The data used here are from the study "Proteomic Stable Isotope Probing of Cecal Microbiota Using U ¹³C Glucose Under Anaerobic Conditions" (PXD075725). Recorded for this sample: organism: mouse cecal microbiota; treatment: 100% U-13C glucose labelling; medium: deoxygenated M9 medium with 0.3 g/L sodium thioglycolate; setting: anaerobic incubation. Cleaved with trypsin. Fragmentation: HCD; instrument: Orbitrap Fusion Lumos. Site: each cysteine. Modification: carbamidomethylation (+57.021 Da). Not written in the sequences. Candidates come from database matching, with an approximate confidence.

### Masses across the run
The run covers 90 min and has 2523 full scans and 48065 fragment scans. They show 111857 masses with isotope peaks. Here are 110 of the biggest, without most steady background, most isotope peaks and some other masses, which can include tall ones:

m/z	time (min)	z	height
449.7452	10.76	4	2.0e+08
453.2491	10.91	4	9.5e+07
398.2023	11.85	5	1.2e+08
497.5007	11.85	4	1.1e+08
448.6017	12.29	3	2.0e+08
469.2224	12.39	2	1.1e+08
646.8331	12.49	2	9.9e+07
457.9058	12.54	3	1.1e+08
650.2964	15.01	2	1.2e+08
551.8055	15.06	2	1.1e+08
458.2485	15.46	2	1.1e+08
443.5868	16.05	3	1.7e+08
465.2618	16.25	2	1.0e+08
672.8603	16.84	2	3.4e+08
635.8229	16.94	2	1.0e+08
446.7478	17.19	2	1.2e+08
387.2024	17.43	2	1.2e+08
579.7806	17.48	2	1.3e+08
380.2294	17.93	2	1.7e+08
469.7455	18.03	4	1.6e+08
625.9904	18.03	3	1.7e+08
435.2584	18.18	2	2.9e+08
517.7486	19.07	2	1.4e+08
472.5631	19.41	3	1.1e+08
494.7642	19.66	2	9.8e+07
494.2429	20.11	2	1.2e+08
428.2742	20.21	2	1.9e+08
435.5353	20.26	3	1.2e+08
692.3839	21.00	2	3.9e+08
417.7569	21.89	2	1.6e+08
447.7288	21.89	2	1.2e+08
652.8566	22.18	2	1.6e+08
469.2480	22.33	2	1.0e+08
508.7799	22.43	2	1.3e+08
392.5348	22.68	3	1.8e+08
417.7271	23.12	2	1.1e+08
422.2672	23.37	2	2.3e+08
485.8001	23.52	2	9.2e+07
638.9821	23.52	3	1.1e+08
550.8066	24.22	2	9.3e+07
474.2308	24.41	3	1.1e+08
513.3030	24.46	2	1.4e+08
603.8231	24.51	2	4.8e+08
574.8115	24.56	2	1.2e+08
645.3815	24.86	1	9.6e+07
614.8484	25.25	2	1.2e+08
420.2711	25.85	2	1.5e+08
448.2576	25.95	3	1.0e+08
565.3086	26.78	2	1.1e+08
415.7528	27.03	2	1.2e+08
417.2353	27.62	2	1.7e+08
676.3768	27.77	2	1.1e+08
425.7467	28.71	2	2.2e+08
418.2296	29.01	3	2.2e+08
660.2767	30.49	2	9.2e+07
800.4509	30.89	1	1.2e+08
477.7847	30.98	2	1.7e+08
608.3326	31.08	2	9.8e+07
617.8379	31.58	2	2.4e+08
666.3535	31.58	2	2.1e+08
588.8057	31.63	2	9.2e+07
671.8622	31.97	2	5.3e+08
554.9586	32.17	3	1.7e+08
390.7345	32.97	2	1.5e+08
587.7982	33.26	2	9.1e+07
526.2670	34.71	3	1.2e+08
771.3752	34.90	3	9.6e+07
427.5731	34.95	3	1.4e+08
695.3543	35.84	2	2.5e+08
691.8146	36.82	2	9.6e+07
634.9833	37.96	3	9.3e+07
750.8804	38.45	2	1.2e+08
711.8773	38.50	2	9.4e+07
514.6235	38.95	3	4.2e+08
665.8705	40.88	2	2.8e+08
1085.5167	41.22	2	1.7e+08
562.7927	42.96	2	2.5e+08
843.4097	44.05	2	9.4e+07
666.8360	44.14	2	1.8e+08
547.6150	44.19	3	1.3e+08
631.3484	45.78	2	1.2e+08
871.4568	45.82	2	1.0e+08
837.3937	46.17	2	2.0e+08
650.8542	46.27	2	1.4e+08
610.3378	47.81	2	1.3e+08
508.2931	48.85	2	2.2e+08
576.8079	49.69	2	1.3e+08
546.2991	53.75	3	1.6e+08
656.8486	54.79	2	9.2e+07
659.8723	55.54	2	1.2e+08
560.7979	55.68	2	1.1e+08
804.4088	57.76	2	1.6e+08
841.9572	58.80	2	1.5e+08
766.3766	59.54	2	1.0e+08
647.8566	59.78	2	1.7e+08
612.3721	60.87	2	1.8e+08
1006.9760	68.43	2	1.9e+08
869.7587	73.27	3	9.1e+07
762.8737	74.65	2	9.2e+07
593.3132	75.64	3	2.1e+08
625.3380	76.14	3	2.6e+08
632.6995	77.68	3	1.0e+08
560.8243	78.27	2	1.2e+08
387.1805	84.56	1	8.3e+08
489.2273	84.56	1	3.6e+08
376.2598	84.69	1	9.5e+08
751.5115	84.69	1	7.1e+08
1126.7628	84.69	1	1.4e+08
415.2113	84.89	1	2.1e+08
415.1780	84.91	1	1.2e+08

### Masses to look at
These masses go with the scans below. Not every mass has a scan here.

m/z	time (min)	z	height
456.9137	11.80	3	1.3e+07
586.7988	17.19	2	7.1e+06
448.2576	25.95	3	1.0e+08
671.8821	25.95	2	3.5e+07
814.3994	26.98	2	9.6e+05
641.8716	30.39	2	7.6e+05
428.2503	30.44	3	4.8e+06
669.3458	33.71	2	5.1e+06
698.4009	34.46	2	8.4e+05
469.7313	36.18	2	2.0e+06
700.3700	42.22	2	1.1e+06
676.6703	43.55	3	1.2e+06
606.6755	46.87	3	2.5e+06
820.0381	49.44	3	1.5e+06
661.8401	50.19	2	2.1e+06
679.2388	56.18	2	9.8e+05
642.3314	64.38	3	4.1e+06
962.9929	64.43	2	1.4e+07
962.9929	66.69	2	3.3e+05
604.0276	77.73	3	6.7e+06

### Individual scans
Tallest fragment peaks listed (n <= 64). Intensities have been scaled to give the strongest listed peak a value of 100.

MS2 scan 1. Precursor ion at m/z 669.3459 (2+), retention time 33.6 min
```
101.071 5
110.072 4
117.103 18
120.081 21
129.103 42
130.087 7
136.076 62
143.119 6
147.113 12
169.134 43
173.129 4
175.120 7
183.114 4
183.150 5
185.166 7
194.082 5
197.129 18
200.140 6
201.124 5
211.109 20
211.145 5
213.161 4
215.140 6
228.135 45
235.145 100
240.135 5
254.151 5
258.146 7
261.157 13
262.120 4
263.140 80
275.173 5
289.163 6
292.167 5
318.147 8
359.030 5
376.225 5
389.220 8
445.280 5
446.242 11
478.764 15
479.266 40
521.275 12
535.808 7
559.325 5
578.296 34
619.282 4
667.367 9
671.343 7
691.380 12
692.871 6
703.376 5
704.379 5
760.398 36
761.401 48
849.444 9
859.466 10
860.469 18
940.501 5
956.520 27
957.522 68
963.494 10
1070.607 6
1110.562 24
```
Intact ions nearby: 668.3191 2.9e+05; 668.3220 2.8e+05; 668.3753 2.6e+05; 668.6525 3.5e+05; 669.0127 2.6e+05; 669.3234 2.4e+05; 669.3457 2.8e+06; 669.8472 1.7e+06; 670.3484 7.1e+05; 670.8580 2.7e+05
Suggested sequence: VQFNSALGPYKGG (confidence 0.50); or VQFNSAIGPYKGG (confidence 0.50)
Peaks accounted for (top candidate): 261.157 (y3+ +KGG) | 521.275 (y5+ +PY) | 578.296 (y6+ +G) | 691.380 (y7+ +L) | 849.444 (y9+ +SA) | 963.494 (y10+ +N) | 1110.562 (y11+ +F) | 228.135 (b2+ +VQ) | 760.398 (b7+) | 211.109 (b2-NH3+) | 200.140 (a2+) | 318.147 (internal GPY) | 389.220 (internal PYK) | 446.242 (internal GPYK) | 101.071 (immonium Q) | 120.081 (immonium F) | 136.076 (immonium Y)

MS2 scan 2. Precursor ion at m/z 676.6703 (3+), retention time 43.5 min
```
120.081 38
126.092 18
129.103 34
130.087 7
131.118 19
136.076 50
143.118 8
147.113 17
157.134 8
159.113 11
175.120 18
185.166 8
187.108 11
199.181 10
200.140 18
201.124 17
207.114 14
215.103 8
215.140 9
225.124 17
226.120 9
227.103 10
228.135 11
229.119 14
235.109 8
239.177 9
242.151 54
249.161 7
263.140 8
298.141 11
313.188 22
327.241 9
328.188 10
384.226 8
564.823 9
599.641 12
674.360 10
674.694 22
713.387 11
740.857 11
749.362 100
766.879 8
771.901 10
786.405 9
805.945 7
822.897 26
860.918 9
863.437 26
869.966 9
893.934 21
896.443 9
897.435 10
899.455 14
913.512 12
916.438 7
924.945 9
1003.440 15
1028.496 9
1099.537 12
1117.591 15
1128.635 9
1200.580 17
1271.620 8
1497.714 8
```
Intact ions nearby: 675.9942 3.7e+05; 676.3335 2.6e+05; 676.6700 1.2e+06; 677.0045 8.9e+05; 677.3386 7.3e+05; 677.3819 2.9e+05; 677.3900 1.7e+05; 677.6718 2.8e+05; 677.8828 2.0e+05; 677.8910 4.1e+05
Suggested sequence: LQAAFPEATAENCSHLLR (confidence 0.99)
Peaks accounted for: 175.120 (y1+ +R) | 899.455 (y7+) | 1028.496 (y8+ +E) | 1099.537 (y9+ +A) | 1200.580 (y10+ +T) | 1271.620 (y11+ +A) | 1497.714 (y13+ +PE) | 749.362 (y13++) | 822.897 (y14++ +F) | 893.934 (y16++ +AA) | 242.151 (b2+ +LQ) | 313.188 (b3+ +A) | 384.226 (b4+ +A) | 225.124 (b2-NH3+) | 298.141 (internal PEA) | 120.081 (immonium F)

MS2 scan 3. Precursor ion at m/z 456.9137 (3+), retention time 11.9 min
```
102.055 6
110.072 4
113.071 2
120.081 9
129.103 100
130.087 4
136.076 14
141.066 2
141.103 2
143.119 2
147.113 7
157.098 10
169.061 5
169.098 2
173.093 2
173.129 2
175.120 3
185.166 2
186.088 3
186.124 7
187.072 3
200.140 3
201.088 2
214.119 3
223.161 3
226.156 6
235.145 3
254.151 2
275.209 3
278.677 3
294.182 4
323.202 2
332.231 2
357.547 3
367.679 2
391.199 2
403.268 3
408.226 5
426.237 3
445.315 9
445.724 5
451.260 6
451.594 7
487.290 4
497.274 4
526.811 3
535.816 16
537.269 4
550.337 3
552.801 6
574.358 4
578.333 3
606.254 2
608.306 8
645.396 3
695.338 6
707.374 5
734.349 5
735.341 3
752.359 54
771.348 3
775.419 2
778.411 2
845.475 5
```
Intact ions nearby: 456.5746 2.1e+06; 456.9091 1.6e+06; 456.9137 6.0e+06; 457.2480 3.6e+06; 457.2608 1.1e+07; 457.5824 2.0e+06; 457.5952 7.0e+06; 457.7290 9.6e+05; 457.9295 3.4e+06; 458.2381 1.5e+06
Suggested sequence: AKIDNYNFAGKK (confidence 0.90)
Peaks accounted for: 147.113 (y1+ +K) | 275.209 (y2+ +K) | 332.231 (y3+ +G) | 403.268 (y4+ +A) | 550.337 (y5+ +F) | 200.140 (b2+ +AK) | 129.103 (y1-H2O+) | 130.087 (y1-NH3+) | 120.081 (immonium F) | 136.076 (immonium Y)
Another precursor seems to contribute: EGLPKAEAEGLKK (3+, m/z 457.26): 187.072 (b2+) | 445.315 (y4+) | 574.358 (y5+) | 645.396 (y6+) | 845.475 (y8+)

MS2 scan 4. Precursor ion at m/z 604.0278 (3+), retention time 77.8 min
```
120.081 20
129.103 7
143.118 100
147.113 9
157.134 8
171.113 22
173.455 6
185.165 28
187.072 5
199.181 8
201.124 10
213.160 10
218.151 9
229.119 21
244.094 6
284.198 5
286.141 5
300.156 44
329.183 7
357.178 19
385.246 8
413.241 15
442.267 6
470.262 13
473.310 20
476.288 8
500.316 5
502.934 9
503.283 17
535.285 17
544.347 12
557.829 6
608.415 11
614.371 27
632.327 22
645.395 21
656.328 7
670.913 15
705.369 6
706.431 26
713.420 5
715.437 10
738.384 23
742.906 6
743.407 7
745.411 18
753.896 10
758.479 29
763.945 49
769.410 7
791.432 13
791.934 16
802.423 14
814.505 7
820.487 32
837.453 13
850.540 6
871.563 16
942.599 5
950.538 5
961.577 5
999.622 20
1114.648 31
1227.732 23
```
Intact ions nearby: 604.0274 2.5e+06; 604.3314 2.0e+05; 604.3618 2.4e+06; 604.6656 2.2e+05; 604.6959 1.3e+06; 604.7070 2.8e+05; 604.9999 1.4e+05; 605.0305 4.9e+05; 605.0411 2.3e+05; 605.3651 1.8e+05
Suggested sequence: no peptide assigned

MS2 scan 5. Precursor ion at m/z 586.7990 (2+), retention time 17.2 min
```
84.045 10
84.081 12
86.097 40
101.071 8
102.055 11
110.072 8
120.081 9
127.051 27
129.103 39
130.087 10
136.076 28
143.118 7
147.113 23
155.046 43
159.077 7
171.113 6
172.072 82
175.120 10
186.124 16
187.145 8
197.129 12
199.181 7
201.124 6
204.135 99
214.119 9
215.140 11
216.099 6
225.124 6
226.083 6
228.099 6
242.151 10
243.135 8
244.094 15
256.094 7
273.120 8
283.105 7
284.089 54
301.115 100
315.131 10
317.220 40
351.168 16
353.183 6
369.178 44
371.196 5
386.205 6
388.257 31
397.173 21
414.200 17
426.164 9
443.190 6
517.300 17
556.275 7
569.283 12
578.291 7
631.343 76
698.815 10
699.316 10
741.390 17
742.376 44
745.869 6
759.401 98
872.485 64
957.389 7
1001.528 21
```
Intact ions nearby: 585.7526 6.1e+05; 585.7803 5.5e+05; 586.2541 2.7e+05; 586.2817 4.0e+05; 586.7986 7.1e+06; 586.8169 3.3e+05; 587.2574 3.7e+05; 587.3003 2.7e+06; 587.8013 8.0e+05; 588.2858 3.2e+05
Suggested sequence: GNELQNEALGK (confidence 0.99)
Peaks accounted for: 147.113 (y1+ +K) | 204.135 (y2+ +G) | 317.220 (y3+ +L) | 388.257 (y4+ +A) | 517.300 (y5+ +E) | 631.343 (y6+ +N) | 759.401 (y7+ +Q) | 872.485 (y8+ +L) | 1001.528 (y9+ +E) | 172.072 (b2+ +GN) | 301.115 (b3+ +E) | 414.200 (b4+ +L) | 129.103 (y1-H2O+) | 130.087 (y1-NH3+) | 186.124 (y2-H2O+) | 741.390 (y7-H2O+) | 742.376 (y7-NH3+) | 371.196 (y7-H2O++) | 155.046 (b2-NH3+) | 283.105 (b3-H2O+) | 284.089 (b3-NH3+) | 397.173 (b4-NH3+) | 273.120 (a3+) | 386.205 (a4+) | 578.291 (prec-NH3++) | 143.118 (internal LG-CO) | 171.113 (internal LG) | 215.140 (internal EL-CO) | 216.099 (internal NE-CO) | 225.124 (internal EL-H2O) | 226.083 (internal NE-H2O) | 242.151 (internal LQ) | 243.135 (internal EL) | 244.094 (internal NE) | 315.131 (internal NEA) | 443.190 (internal QNEA) | 84.045 (immonium E-H2O) | 84.081 (immonium K-NH3) | 86.097 (immonium L/I) | 101.071 (immonium Q) | 102.055 (immonium E)

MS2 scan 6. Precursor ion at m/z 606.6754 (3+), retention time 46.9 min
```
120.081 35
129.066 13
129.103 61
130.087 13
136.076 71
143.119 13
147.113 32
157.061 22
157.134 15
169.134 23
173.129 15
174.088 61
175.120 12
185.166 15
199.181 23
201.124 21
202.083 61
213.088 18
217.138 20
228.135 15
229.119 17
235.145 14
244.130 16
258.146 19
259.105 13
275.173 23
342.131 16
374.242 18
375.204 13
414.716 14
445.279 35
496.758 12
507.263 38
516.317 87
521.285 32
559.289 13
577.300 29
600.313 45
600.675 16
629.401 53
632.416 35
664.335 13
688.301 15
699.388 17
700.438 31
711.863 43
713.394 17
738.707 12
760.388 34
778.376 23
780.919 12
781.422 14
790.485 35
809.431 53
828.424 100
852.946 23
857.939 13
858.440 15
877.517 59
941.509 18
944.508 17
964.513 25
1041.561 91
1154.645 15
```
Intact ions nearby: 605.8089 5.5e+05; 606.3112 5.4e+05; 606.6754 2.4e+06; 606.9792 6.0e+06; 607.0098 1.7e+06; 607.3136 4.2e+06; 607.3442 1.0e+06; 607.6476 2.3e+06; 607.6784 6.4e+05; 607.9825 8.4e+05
Suggested sequence: NRLSEIDLSGTPFLKK (confidence 0.90)
Peaks accounted for: 147.113 (y1+ +K) | 632.416 (y5+) | 790.485 (y7+ +GT) | 877.517 (y8+ +S) | 600.313 (b5+) | 713.394 (b6+ +I) | 828.424 (b7+ +D) | 414.716 (b7++) | 941.509 (b8+ +L) | 129.103 (y1-H2O+) | 130.087 (y1-NH3+) | 600.675 (prec-H2O+++) | 258.146 (internal LSG) | 120.081 (immonium F)

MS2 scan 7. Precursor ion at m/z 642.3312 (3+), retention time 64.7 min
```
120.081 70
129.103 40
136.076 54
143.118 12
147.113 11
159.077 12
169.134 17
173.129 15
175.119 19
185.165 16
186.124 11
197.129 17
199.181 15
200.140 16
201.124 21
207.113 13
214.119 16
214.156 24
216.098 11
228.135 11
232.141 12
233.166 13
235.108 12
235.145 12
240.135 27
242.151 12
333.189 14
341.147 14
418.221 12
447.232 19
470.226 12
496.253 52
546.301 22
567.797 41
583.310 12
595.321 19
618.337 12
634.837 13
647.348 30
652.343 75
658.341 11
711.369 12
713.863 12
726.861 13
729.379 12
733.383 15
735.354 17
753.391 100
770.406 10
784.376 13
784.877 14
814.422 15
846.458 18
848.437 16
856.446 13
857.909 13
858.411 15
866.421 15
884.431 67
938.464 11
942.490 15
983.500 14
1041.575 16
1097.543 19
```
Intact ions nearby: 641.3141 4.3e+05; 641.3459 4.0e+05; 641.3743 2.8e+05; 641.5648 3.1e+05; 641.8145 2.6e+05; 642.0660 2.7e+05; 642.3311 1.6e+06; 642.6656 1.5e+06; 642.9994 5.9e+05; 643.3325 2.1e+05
Suggested sequence: GTVTELGAVNVMTGVYTGR (confidence 0.99)
Peaks accounted for: 175.119 (y1+ +R) | 232.141 (y2+ +G) | 333.189 (y3+ +T) | 496.253 (y4+ +Y) | 595.321 (y5+ +V) | 652.343 (y6+ +G) | 753.391 (y7+ +T) | 884.431 (y8+ +M) | 983.500 (y9+ +V) | 1097.543 (y10+ +N) | 159.077 (b2+ +GT) | 658.341 (b7+) | 729.379 (b8+ +A) | 942.490 (b10+ +VN) | 866.421 (y8-H2O+) | 240.135 (b3-H2O+) | 470.226 (b5-H2O+) | 583.310 (b6-H2O+) | 711.369 (b8-H2O+) | 173.129 (internal TV-CO) | 186.124 (internal VN-CO) | 201.124 (internal TV) | 214.119 (internal VN) | 228.135 (internal GAV) | 242.151 (internal LGA) | 136.076 (immonium Y)

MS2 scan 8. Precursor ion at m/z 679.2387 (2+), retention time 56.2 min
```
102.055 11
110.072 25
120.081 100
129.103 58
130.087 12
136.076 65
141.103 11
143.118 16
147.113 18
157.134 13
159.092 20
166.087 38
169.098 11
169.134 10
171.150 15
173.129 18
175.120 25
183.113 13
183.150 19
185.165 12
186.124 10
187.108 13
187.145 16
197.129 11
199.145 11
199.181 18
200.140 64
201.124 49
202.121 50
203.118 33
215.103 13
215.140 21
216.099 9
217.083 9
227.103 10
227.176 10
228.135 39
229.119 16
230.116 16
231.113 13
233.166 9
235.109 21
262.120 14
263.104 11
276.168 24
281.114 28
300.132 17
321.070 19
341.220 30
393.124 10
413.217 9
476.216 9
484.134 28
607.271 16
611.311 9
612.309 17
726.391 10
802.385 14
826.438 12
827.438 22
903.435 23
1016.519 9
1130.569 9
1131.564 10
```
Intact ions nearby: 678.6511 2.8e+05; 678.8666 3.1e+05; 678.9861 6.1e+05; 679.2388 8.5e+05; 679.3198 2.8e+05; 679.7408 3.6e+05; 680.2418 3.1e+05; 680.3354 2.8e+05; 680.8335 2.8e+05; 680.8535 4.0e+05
Suggested sequence: CCYYDTDVDF (confidence 0.90)
Peaks accounted for: 166.087 (y1+ +F) | 281.114 (y2+ +D) | 321.070 (b2+ +CC) | 484.134 (b3+ +Y) | 263.104 (y2-H2O+) | 120.081 (immonium F) | 136.076 (immonium Y)

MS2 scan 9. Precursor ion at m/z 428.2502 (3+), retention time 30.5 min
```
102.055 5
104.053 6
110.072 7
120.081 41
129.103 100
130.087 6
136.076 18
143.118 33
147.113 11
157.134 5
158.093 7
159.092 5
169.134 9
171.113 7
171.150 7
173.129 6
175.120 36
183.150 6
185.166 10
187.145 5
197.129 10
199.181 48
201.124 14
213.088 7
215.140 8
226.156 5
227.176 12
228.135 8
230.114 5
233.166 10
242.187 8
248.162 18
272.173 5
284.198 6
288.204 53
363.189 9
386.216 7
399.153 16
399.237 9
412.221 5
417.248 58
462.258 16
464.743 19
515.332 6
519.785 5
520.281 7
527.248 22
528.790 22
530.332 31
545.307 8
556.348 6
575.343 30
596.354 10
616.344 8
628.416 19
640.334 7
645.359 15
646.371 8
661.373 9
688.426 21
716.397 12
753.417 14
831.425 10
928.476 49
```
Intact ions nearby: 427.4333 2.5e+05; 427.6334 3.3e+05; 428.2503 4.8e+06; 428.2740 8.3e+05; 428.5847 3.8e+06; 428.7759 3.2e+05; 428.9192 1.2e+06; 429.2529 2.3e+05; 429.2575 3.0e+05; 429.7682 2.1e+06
Suggested sequence: LIKPDADIEIR (confidence 0.99)
Peaks accounted for: 175.120 (y1+ +R) | 288.204 (y2+ +I) | 417.248 (y3+ +E) | 530.332 (y4+ +I) | 645.359 (y5+ +D) | 716.397 (y6+ +A) | 831.425 (y7+ +D) | 928.476 (y8+ +P) | 464.743 (y8++) | 528.790 (y9++ +K) | 227.176 (b2+ +LI) | 753.417 (b7+) | 158.093 (y1-NH3+) | 399.237 (y3-H2O+) | 519.785 (y9-H2O++) | 520.281 (y9-NH3++) | 169.134 (b3-H2O++) | 199.181 (a2+) | 213.088 (internal PD) | 226.156 (internal KP) | 242.187 (internal IK) | 399.153 (internal PDAD) | 412.221 (internal KPDA) | 102.055 (immonium E)

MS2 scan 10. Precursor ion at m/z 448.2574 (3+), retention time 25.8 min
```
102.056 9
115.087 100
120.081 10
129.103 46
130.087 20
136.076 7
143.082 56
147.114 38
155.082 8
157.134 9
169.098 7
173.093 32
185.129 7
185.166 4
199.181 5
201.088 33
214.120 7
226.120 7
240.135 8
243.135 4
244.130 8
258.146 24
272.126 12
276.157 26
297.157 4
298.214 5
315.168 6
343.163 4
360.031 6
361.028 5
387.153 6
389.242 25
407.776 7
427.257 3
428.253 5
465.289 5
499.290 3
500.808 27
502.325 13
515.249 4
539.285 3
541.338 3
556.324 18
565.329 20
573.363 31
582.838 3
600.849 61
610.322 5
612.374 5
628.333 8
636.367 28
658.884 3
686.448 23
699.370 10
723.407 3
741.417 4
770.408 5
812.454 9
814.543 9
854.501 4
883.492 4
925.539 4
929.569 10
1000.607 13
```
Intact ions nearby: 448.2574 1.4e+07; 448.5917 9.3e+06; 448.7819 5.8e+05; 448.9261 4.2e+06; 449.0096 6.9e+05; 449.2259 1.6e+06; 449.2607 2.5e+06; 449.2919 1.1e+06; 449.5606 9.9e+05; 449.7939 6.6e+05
Suggested sequence: AAAEADKIAILEK (confidence 0.99)
Peaks accounted for: 147.114 (y1+ +K) | 276.157 (y2+ +E) | 389.242 (y3+ +L) | 502.325 (y4+ +I) | 573.363 (y5+ +A) | 686.448 (y6+ +I) | 814.543 (y7+ +K) | 407.776 (y7++) | 929.569 (y8+ +D) | 465.289 (y8++) | 1000.607 (y9+ +A) | 500.808 (y9++) | 565.329 (y10++ +E) | 600.849 (y11++ +A) | 636.367 (y12++ +A) | 143.082 (b2+ +AA) | 214.120 (b3+ +A) | 343.163 (b4+ +E) | 770.408 (b8+) | 129.103 (y1-H2O+) | 130.087 (y1-NH3+) | 258.146 (y2-H2O+) | 115.087 (a2+) | 315.168 (a4+) | 157.134 (internal IA-CO) | 173.093 (internal AE-CO) | 185.129 (internal IA) | 201.088 (internal AE) | 243.135 (internal LE) | 244.130 (internal DK) | 272.126 (internal AAE) | 298.214 (internal IAI) | 387.153 (internal AEAD) | 427.257 (internal AILE) | 428.253 (internal ADKI) | 102.056 (immonium E)

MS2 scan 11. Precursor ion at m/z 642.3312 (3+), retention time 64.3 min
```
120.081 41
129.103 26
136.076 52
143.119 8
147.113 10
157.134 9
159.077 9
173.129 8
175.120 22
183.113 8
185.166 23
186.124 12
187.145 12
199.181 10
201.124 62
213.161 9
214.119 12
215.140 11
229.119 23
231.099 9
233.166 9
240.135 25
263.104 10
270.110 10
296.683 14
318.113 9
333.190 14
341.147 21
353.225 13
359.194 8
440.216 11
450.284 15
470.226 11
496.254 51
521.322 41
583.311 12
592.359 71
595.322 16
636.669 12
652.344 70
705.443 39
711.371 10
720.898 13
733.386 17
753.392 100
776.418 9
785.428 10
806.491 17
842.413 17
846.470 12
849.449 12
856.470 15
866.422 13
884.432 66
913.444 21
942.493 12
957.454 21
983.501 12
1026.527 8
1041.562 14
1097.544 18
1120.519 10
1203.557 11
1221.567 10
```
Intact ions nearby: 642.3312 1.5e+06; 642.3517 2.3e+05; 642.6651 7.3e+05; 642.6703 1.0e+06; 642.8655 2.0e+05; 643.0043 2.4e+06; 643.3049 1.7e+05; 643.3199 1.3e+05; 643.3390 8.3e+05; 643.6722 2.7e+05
Same precursor as scan 7 and at about the same time. Recurring here: that scan's y3+, y4+, y5+, y6+, y7+, y8+, y9+ and y10+.
Suggested sequence: GTVTELGAVNVMTGVYTGR (confidence 0.99)
Peaks accounted for: 175.120 (y1+ +R) | 333.190 (y3+ +TG) | 496.254 (y4+ +Y) | 595.322 (y5+ +V) | 652.344 (y6+ +G) | 753.392 (y7+ +T) | 884.432 (y8+ +M) | 983.501 (y9+ +V) | 1097.544 (y10+ +N) | 159.077 (b2+ +GT) | 359.194 (b4+ +VT) | 942.493 (b10+) | 1041.562 (b11+ +V) | 866.422 (y8-H2O+) | 240.135 (b3-H2O+) | 470.226 (b5-H2O+) | 583.311 (b6-H2O+) | 711.371 (b8-H2O+) | 173.129 (internal TV-CO) | 183.113 (internal TV-H2O) | 186.124 (internal VN-CO) | 201.124 (internal TV) | 214.119 (internal VN) | 231.099 (internal TE) | 136.076 (immonium Y)
Another precursor seems to contribute: DLEQKIDDYTLAAFKR (3+, m/z 642.67): 229.119 (b2+) | 450.284 (y3+) | 521.322 (y4+) | 592.359 (y5+) | 705.443 (y6+) | 806.491 (y7+) | 957.454 (b8+) | 1120.519 (b9+) | 1221.567 (b10+)

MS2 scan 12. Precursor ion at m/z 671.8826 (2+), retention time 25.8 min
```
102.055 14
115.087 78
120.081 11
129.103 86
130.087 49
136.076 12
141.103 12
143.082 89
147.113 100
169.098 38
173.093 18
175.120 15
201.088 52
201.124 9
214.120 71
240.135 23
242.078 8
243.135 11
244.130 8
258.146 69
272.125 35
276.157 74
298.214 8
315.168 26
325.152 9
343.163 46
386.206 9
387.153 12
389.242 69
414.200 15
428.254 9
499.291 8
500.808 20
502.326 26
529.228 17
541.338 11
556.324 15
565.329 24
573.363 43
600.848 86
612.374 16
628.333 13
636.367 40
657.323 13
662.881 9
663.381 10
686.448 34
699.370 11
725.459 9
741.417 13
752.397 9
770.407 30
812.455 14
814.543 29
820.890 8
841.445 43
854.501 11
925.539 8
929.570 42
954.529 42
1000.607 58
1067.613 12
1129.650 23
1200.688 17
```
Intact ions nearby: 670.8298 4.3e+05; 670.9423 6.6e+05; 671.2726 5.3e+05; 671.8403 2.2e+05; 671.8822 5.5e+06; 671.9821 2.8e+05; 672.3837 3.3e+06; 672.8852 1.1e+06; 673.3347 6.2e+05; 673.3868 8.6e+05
Same neutral mass as scan 10, in a different charge state and at about the same time. Recurring here: that scan's y6+, y7+, y8+, y9+, y9++, y10++, y11++ and y12++.
Suggested sequence: AAAEADKIAILEK (confidence 0.99)
Peaks accounted for: 147.113 (y1+ +K) | 276.157 (y2+ +E) | 389.242 (y3+ +L) | 502.326 (y4+ +I) | 573.363 (y5+ +A) | 686.448 (y6+ +I) | 814.543 (y7+ +K) | 929.570 (y8+ +D) | 1000.607 (y9+ +A) | 500.808 (y9++) | 1129.650 (y10+ +E) | 565.329 (y10++) | 1200.688 (y11+ +A) | 600.848 (y11++) | 636.367 (y12++ +A) | 143.082 (b2+ +AA) | 214.120 (b3+ +A) | 343.163 (b4+ +E) | 414.200 (b5+ +A) | 529.228 (b6+ +D) | 657.323 (b7+ +K) | 770.407 (b8+ +I) | 841.445 (b9+ +A) | 954.529 (b10+ +I) | 1067.613 (b11+ +L) | 129.103 (y1-H2O+) | 130.087 (y1-NH3+) | 258.146 (y2-H2O+) | 325.152 (b4-H2O+) | 752.397 (b8-H2O+) | 115.087 (a2+) | 315.168 (a4+) | 386.206 (a5+) | 662.881 (prec-H2O++) | 173.093 (internal AE-CO) | 201.088 (internal AE) | 243.135 (internal LE) | 244.130 (internal DK) | 272.125 (internal AAE) | 298.214 (internal IAI) | 387.153 (internal AEAD) | 428.254 (internal ADKI) | 102.055 (immonium E) | 663.381 (prec-H2O++ isotope)

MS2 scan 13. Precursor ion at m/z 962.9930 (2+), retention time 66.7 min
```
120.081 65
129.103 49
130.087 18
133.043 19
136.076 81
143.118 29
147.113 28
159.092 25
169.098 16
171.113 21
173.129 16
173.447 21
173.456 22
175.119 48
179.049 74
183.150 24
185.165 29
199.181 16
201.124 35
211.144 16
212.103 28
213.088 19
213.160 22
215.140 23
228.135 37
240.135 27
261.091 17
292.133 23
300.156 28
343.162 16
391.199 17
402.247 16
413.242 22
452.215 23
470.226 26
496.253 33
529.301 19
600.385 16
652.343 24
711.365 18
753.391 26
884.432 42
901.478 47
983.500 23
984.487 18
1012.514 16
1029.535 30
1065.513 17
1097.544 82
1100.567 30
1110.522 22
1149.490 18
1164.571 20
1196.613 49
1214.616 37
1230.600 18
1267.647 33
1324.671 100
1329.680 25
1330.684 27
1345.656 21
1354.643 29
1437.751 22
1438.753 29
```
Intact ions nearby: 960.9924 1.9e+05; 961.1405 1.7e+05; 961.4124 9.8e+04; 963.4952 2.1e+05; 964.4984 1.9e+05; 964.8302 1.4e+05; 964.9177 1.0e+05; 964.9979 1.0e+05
Same neutral mass as scan 7, at another charge, but 2 min later. The peaks in common include scan 7's y1+, y4+, y6+, y7+, y8+, y9+ and y10+.
Suggested sequence: GTVTELGAVNVMTGVYTGR (confidence 0.99)
Peaks accounted for: 175.119 (y1+ +R) | 496.253 (y4+ +YTG) | 652.343 (y6+ +GV) | 753.391 (y7+ +T) | 884.432 (y8+ +M) | 983.500 (y9+ +V) | 1097.544 (y10+ +N) | 1196.613 (y11+ +V) | 1267.647 (y12+ +A) | 1324.671 (y13+ +G) | 1437.751 (y14+ +L) | 240.135 (b3-H2O+) | 470.226 (b5-H2O+) | 711.365 (b8-H2O+) | 228.135 (internal GAV) | 300.156 (internal ELG) | 136.076 (immonium Y) | 1438.753 (y14+ isotope)

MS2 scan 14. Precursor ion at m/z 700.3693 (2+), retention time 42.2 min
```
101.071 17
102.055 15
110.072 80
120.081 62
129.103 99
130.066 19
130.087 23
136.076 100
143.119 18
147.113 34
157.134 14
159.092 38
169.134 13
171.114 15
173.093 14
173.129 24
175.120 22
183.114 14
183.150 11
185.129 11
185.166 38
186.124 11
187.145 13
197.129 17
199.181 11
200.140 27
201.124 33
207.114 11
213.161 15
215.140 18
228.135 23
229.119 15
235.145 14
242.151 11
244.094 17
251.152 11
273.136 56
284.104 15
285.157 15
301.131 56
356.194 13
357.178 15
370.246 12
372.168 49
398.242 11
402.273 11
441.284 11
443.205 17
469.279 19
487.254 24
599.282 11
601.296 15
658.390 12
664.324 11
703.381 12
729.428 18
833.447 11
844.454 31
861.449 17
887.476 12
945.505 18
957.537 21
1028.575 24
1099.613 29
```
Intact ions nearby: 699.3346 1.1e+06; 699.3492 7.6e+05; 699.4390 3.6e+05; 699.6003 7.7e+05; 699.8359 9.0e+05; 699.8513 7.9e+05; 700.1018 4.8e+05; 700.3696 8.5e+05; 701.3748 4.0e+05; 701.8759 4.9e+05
Suggested sequence: NWAAIDAGAQGVVK (confidence 0.99)
Peaks accounted for: 147.113 (y1+ +K) | 402.273 (y4+ +GVV) | 658.390 (y7+ +GAQ) | 729.428 (y8+ +A) | 844.454 (y9+ +D) | 957.537 (y10+ +I) | 1028.575 (y11+ +A) | 1099.613 (y12+ +A) | 301.131 (b2+ +NW) | 372.168 (b3+ +A) | 443.205 (b4+ +A) | 129.103 (y1-H2O+) | 130.087 (y1-NH3+) | 284.104 (b2-NH3+) | 273.136 (a2+) | 244.094 (internal DAG) | 285.157 (internal QGV) | 356.194 (internal AQGV) | 357.178 (internal IDAG) | 101.071 (immonium Q) | 159.092 (immonium W)

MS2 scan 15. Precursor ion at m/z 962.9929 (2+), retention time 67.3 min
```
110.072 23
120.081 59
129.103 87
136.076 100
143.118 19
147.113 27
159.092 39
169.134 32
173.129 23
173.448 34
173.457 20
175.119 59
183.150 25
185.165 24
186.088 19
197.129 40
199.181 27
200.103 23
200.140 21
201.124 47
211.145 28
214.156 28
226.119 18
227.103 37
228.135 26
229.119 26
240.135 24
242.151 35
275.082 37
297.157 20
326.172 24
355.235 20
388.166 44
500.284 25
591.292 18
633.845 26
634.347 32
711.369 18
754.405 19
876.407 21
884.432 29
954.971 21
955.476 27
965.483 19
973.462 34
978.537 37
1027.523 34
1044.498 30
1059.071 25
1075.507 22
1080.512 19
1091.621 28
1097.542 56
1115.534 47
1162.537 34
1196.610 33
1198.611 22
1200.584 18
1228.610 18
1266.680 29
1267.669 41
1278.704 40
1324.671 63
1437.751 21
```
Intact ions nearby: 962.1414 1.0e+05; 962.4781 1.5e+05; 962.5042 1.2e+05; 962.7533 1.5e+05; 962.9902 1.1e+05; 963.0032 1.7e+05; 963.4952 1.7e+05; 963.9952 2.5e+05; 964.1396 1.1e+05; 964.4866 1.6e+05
Same precursor as scan 13. Shared peaks include that scan's y1+, y8+, y10+, y11+, y13+ and y14+.
Suggested sequence: GTVTELGAVNVMTGVYTGR (confidence 0.90)
Peaks accounted for: 175.119 (y1+ +R) | 884.432 (y8+) | 1097.542 (y10+ +NV) | 1196.610 (y11+ +V) | 1324.671 (y13+ +GA) | 1437.751 (y14+ +L) | 965.483 (y9-H2O+) | 1080.512 (y10-NH3+) | 240.135 (b3-H2O+) | 711.369 (b8-H2O+) | 228.135 (internal GAV) | 242.151 (internal LGA) | 136.076 (immonium Y)

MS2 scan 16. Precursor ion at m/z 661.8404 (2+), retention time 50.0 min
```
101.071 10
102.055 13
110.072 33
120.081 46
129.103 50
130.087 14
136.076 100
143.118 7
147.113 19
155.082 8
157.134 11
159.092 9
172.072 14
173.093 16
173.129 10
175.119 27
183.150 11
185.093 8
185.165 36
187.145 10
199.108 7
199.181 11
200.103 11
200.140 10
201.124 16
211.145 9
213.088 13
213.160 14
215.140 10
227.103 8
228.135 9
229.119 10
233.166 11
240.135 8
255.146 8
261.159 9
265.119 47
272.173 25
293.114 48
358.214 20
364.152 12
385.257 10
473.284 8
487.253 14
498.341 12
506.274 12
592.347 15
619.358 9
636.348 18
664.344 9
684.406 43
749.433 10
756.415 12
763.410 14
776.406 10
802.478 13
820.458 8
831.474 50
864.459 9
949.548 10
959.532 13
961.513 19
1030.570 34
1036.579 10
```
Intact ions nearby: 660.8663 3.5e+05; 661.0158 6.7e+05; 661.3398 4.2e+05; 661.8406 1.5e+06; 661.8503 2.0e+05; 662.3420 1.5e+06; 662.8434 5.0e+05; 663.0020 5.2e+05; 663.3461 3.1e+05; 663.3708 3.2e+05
Suggested sequence: YEAQFGEILPR (confidence 0.99)
Peaks accounted for: 175.119 (y1+ +R) | 272.173 (y2+ +P) | 385.257 (y3+ +L) | 498.341 (y4+ +I) | 684.406 (y6+ +GE) | 831.474 (y7+ +F) | 959.532 (y8+ +Q) | 1030.570 (y9+ +A) | 293.114 (b2+ +YE) | 364.152 (b3+ +A) | 255.146 (y2-NH3+) | 265.119 (a2+) | 183.150 (internal LP-CO) | 200.103 (internal AQ) | 211.145 (internal LP) | 101.071 (immonium Q) | 102.055 (immonium E) | 120.081 (immonium F) | 136.076 (immonium Y)

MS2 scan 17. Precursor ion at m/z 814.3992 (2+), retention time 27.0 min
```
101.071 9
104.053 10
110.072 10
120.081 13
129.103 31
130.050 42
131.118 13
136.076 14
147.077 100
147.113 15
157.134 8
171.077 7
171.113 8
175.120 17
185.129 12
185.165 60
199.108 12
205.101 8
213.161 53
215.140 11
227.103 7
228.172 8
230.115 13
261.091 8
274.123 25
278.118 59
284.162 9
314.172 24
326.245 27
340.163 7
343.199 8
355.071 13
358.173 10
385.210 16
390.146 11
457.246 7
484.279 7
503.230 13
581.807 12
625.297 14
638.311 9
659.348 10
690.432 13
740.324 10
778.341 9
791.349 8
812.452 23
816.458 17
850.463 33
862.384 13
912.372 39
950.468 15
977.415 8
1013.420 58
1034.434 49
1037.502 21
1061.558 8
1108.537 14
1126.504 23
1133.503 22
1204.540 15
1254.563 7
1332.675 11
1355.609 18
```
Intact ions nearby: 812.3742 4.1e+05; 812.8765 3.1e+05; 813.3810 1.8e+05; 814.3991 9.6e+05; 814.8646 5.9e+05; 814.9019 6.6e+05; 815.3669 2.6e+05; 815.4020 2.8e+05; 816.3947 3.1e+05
Suggested sequence: IVLVQHCPNTSTMQ (confidence 0.99)
Peaks accounted for: 147.077 (y1+ +Q) | 278.118 (y2+ +M) | 778.341 (y7+) | 213.161 (b2+ +IV) | 326.245 (b3+ +L) | 690.432 (b6+ +VQH) | 850.463 (b7+ +C) | 1061.558 (b9+ +PN) | 581.807 (b10++ +T) | 130.050 (y1-NH3+) | 261.091 (y2-NH3+) | 1332.675 (b12-H2O+) | 185.165 (a2+) | 101.071 (immonium Q) | 104.053 (immonium M) | 110.072 (immonium H)

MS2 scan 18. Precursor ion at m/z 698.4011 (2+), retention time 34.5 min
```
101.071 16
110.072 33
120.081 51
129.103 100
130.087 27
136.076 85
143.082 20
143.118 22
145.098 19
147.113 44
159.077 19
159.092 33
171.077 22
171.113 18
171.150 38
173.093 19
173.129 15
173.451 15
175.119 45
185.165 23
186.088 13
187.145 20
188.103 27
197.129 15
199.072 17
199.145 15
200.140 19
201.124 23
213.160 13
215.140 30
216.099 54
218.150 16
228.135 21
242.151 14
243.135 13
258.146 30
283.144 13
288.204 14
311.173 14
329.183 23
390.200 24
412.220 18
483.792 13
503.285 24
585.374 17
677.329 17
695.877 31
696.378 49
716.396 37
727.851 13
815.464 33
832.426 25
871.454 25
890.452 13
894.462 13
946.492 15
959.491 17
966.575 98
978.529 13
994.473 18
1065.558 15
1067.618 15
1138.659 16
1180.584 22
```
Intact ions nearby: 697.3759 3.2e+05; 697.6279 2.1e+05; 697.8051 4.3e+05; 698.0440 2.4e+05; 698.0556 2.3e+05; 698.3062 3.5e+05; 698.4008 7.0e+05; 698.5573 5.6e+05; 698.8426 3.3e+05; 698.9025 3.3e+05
Suggested sequence: TGVATPNAVLTPVR (confidence 0.90)
Peaks accounted for: 175.119 (y1+ +R) | 585.374 (y5+) | 966.575 (y9+) | 483.792 (y9++) | 1067.618 (y10+ +T) | 1138.659 (y11+ +A) | 159.077 (b2+ +TG) | 258.146 (b3+ +V) | 329.183 (b4+ +A) | 311.173 (b4-H2O+) | 412.220 (b5-H2O+)
Another precursor seems to contribute: NTDSYVNVLGGEK (2+, m/z 698.34): 147.113 (y1+) | 216.099 (b2+) | 390.200 (y4+) | 503.285 (y5+) | 716.396 (y7+) | 815.464 (y8+) | 978.529 (y9+) | 1065.558 (y10+) | 1180.584 (y11+)

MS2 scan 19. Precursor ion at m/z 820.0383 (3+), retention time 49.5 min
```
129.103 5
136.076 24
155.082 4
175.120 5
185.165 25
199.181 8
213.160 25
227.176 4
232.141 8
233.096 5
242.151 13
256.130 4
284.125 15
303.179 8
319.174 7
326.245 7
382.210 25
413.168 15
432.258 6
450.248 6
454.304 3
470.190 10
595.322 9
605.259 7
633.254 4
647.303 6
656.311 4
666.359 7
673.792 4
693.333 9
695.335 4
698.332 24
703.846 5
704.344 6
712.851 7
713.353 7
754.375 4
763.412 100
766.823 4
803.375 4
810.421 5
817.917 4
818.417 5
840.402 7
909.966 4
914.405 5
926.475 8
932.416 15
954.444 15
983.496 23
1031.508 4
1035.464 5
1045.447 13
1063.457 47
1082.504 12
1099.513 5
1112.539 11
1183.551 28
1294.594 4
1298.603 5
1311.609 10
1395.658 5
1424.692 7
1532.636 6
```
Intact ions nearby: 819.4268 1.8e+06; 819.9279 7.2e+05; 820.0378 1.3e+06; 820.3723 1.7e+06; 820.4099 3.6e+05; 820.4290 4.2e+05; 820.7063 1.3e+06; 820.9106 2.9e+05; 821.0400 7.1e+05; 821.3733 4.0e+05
Suggested sequence: EMSGRLEEMPGEEGYPAYLGSR (confidence 0.99)
Peaks accounted for: 175.120 (y1+ +R) | 319.174 (y3+ +GS) | 432.258 (y4+ +L) | 595.322 (y5+ +Y) | 666.359 (y6+ +A) | 763.412 (y7+ +P) | 382.210 (y7++) | 926.475 (y8+ +Y) | 983.496 (y9+ +G) | 1112.539 (y10+ +E) | 1298.603 (y12+ +GE) | 1395.658 (y13+ +P) | 698.332 (y13++) | 1099.513 (y20++) | 803.375 (b7+) | 932.416 (b8+ +E) | 1063.457 (b9+ +M) | 673.792 (b12++ +PGE) | 1532.636 (b14+ +EG) | 766.823 (b14++) | 914.405 (b8-H2O+) | 1045.447 (b9-H2O+) | 233.096 (a2+) | 1035.464 (a9+) | 155.082 (internal PG) | 284.125 (internal PGE) | 413.168 (internal PGEE) | 470.190 (internal PGEEG) | 633.254 (internal PGEEGY) | 136.076 (immonium Y)

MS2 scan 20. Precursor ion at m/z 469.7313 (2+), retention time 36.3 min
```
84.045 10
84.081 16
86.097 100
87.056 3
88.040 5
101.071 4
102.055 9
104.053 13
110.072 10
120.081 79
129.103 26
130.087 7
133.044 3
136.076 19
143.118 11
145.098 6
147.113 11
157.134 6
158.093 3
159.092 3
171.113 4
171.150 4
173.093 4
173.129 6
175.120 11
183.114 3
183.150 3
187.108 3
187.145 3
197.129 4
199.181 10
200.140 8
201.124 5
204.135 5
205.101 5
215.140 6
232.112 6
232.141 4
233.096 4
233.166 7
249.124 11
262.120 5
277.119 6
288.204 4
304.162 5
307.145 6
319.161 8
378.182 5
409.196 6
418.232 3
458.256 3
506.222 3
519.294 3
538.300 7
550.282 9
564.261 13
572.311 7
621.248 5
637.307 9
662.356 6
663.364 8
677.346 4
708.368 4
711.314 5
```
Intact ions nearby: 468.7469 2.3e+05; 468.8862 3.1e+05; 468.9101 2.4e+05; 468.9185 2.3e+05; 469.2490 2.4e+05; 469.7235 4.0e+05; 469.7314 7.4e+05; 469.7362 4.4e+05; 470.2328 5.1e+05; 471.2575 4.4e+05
Suggested sequence: GGFIWACK (confidence 0.80)
Peaks accounted for: 147.113 (y1+ +K) | 307.145 (y2+ +C) | 378.182 (y3+ +A) | 564.261 (y4+ +W) | 677.346 (y5+ +I) | 262.120 (b3+ +GGF) | 129.103 (y1-H2O+) | 130.087 (y1-NH3+) | 87.056 (a2+) | 84.081 (immonium K-NH3) | 86.097 (immonium L/I) | 120.081 (immonium F) | 133.044 (immonium C(cam)) | 159.092 (immonium W)

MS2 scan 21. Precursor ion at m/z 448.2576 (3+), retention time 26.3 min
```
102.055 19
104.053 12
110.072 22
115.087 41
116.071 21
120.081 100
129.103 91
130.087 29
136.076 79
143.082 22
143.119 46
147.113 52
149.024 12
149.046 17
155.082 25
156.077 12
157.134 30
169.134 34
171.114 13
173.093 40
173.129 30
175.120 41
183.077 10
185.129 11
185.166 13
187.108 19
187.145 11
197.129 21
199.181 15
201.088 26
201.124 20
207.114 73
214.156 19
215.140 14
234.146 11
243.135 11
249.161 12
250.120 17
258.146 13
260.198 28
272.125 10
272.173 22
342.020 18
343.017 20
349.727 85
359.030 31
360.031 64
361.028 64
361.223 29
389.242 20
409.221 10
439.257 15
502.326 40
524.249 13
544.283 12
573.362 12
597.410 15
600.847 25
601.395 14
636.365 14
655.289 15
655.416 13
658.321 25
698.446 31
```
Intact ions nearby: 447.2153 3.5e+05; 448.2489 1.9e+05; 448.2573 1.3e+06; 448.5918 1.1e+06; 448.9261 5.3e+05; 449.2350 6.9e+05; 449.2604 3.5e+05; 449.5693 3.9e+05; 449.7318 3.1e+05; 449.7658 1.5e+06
Same neutral mass as scan 12, at another charge and at about the same time. Recurring here: scan 12's b2+, y1+, y3+, y4+, y5+, y11++ and y12++.
Suggested sequence: AAAEADKIAILEK (confidence 0.99)
Peaks accounted for: 147.113 (y1+ +K) | 389.242 (y3+ +LE) | 502.326 (y4+ +I) | 573.362 (y5+ +A) | 600.847 (y11++) | 636.365 (y12++ +A) | 143.082 (b2+ +AA) | 129.103 (y1-H2O+) | 130.087 (y1-NH3+) | 258.146 (y2-H2O+) | 115.087 (a2+) | 102.055 (immonium E)

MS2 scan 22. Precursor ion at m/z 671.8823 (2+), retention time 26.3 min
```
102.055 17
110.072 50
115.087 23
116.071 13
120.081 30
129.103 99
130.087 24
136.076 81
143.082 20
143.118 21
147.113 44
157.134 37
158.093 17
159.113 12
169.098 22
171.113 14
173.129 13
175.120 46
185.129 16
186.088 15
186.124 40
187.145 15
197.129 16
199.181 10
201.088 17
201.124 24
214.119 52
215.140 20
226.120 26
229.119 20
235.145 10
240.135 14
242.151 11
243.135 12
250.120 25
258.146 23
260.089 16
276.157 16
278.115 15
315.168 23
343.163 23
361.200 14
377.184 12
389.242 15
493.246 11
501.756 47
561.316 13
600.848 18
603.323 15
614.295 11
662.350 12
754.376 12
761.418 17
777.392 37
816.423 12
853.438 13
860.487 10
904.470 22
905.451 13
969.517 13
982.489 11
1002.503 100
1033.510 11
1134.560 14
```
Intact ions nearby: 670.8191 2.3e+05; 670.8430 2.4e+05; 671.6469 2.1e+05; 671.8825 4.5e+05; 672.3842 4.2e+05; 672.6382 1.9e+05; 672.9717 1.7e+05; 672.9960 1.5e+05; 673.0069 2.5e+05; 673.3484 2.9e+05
The same neutral mass as scan 10, in a different charge state and at about the same time. Shared peaks include scan 10's b2+, b3+, b4+, y1+, y2+, y3+ and y11++.
Suggested sequence: AAAEADKIAILEK (confidence 0.99)
Peaks accounted for: 147.113 (y1+ +K) | 276.157 (y2+ +E) | 389.242 (y3+ +L) | 600.848 (y11++) | 143.082 (b2+ +AA) | 214.119 (b3+ +A) | 343.163 (b4+ +E) | 129.103 (y1-H2O+) | 130.087 (y1-NH3+) | 258.146 (y2-H2O+) | 115.087 (a2+) | 186.124 (a3+) | 315.168 (a4+) | 102.055 (immonium E)

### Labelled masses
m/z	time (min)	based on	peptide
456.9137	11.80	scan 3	AKIDNYNFAGKK
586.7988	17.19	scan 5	GNELQNEALGK
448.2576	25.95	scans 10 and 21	AAAEADKIAILEK
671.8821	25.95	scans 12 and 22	AAAEADKIAILEK
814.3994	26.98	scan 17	IVLVQHCPNTSTMQ
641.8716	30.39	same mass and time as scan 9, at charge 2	LIKPDADIEIR
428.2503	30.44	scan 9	LIKPDADIEIR
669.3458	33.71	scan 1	VQFNSALGPYKGG (I or L uncertain)
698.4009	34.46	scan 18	TGVATPNAVLTPVR
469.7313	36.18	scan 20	GGFIWACK (uncertain)
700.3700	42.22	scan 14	NWAAIDAGAQGVVK
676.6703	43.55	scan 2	LQAAFPEATAENCSHLLR
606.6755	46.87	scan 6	NRLSEIDLSGTPFLKK
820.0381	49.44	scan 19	EMSGRLEEMPGEEGYPAYLGSR
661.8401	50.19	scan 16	YEAQFGEILPR
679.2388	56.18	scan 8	CCYYDTDVDF
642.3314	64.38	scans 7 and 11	GTVTELGAVNVMTGVYTGR
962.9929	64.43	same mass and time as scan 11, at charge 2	GTVTELGAVNVMTGVYTGR
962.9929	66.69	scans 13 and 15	GTVTELGAVNVMTGVYTGR
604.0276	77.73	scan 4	unlabelled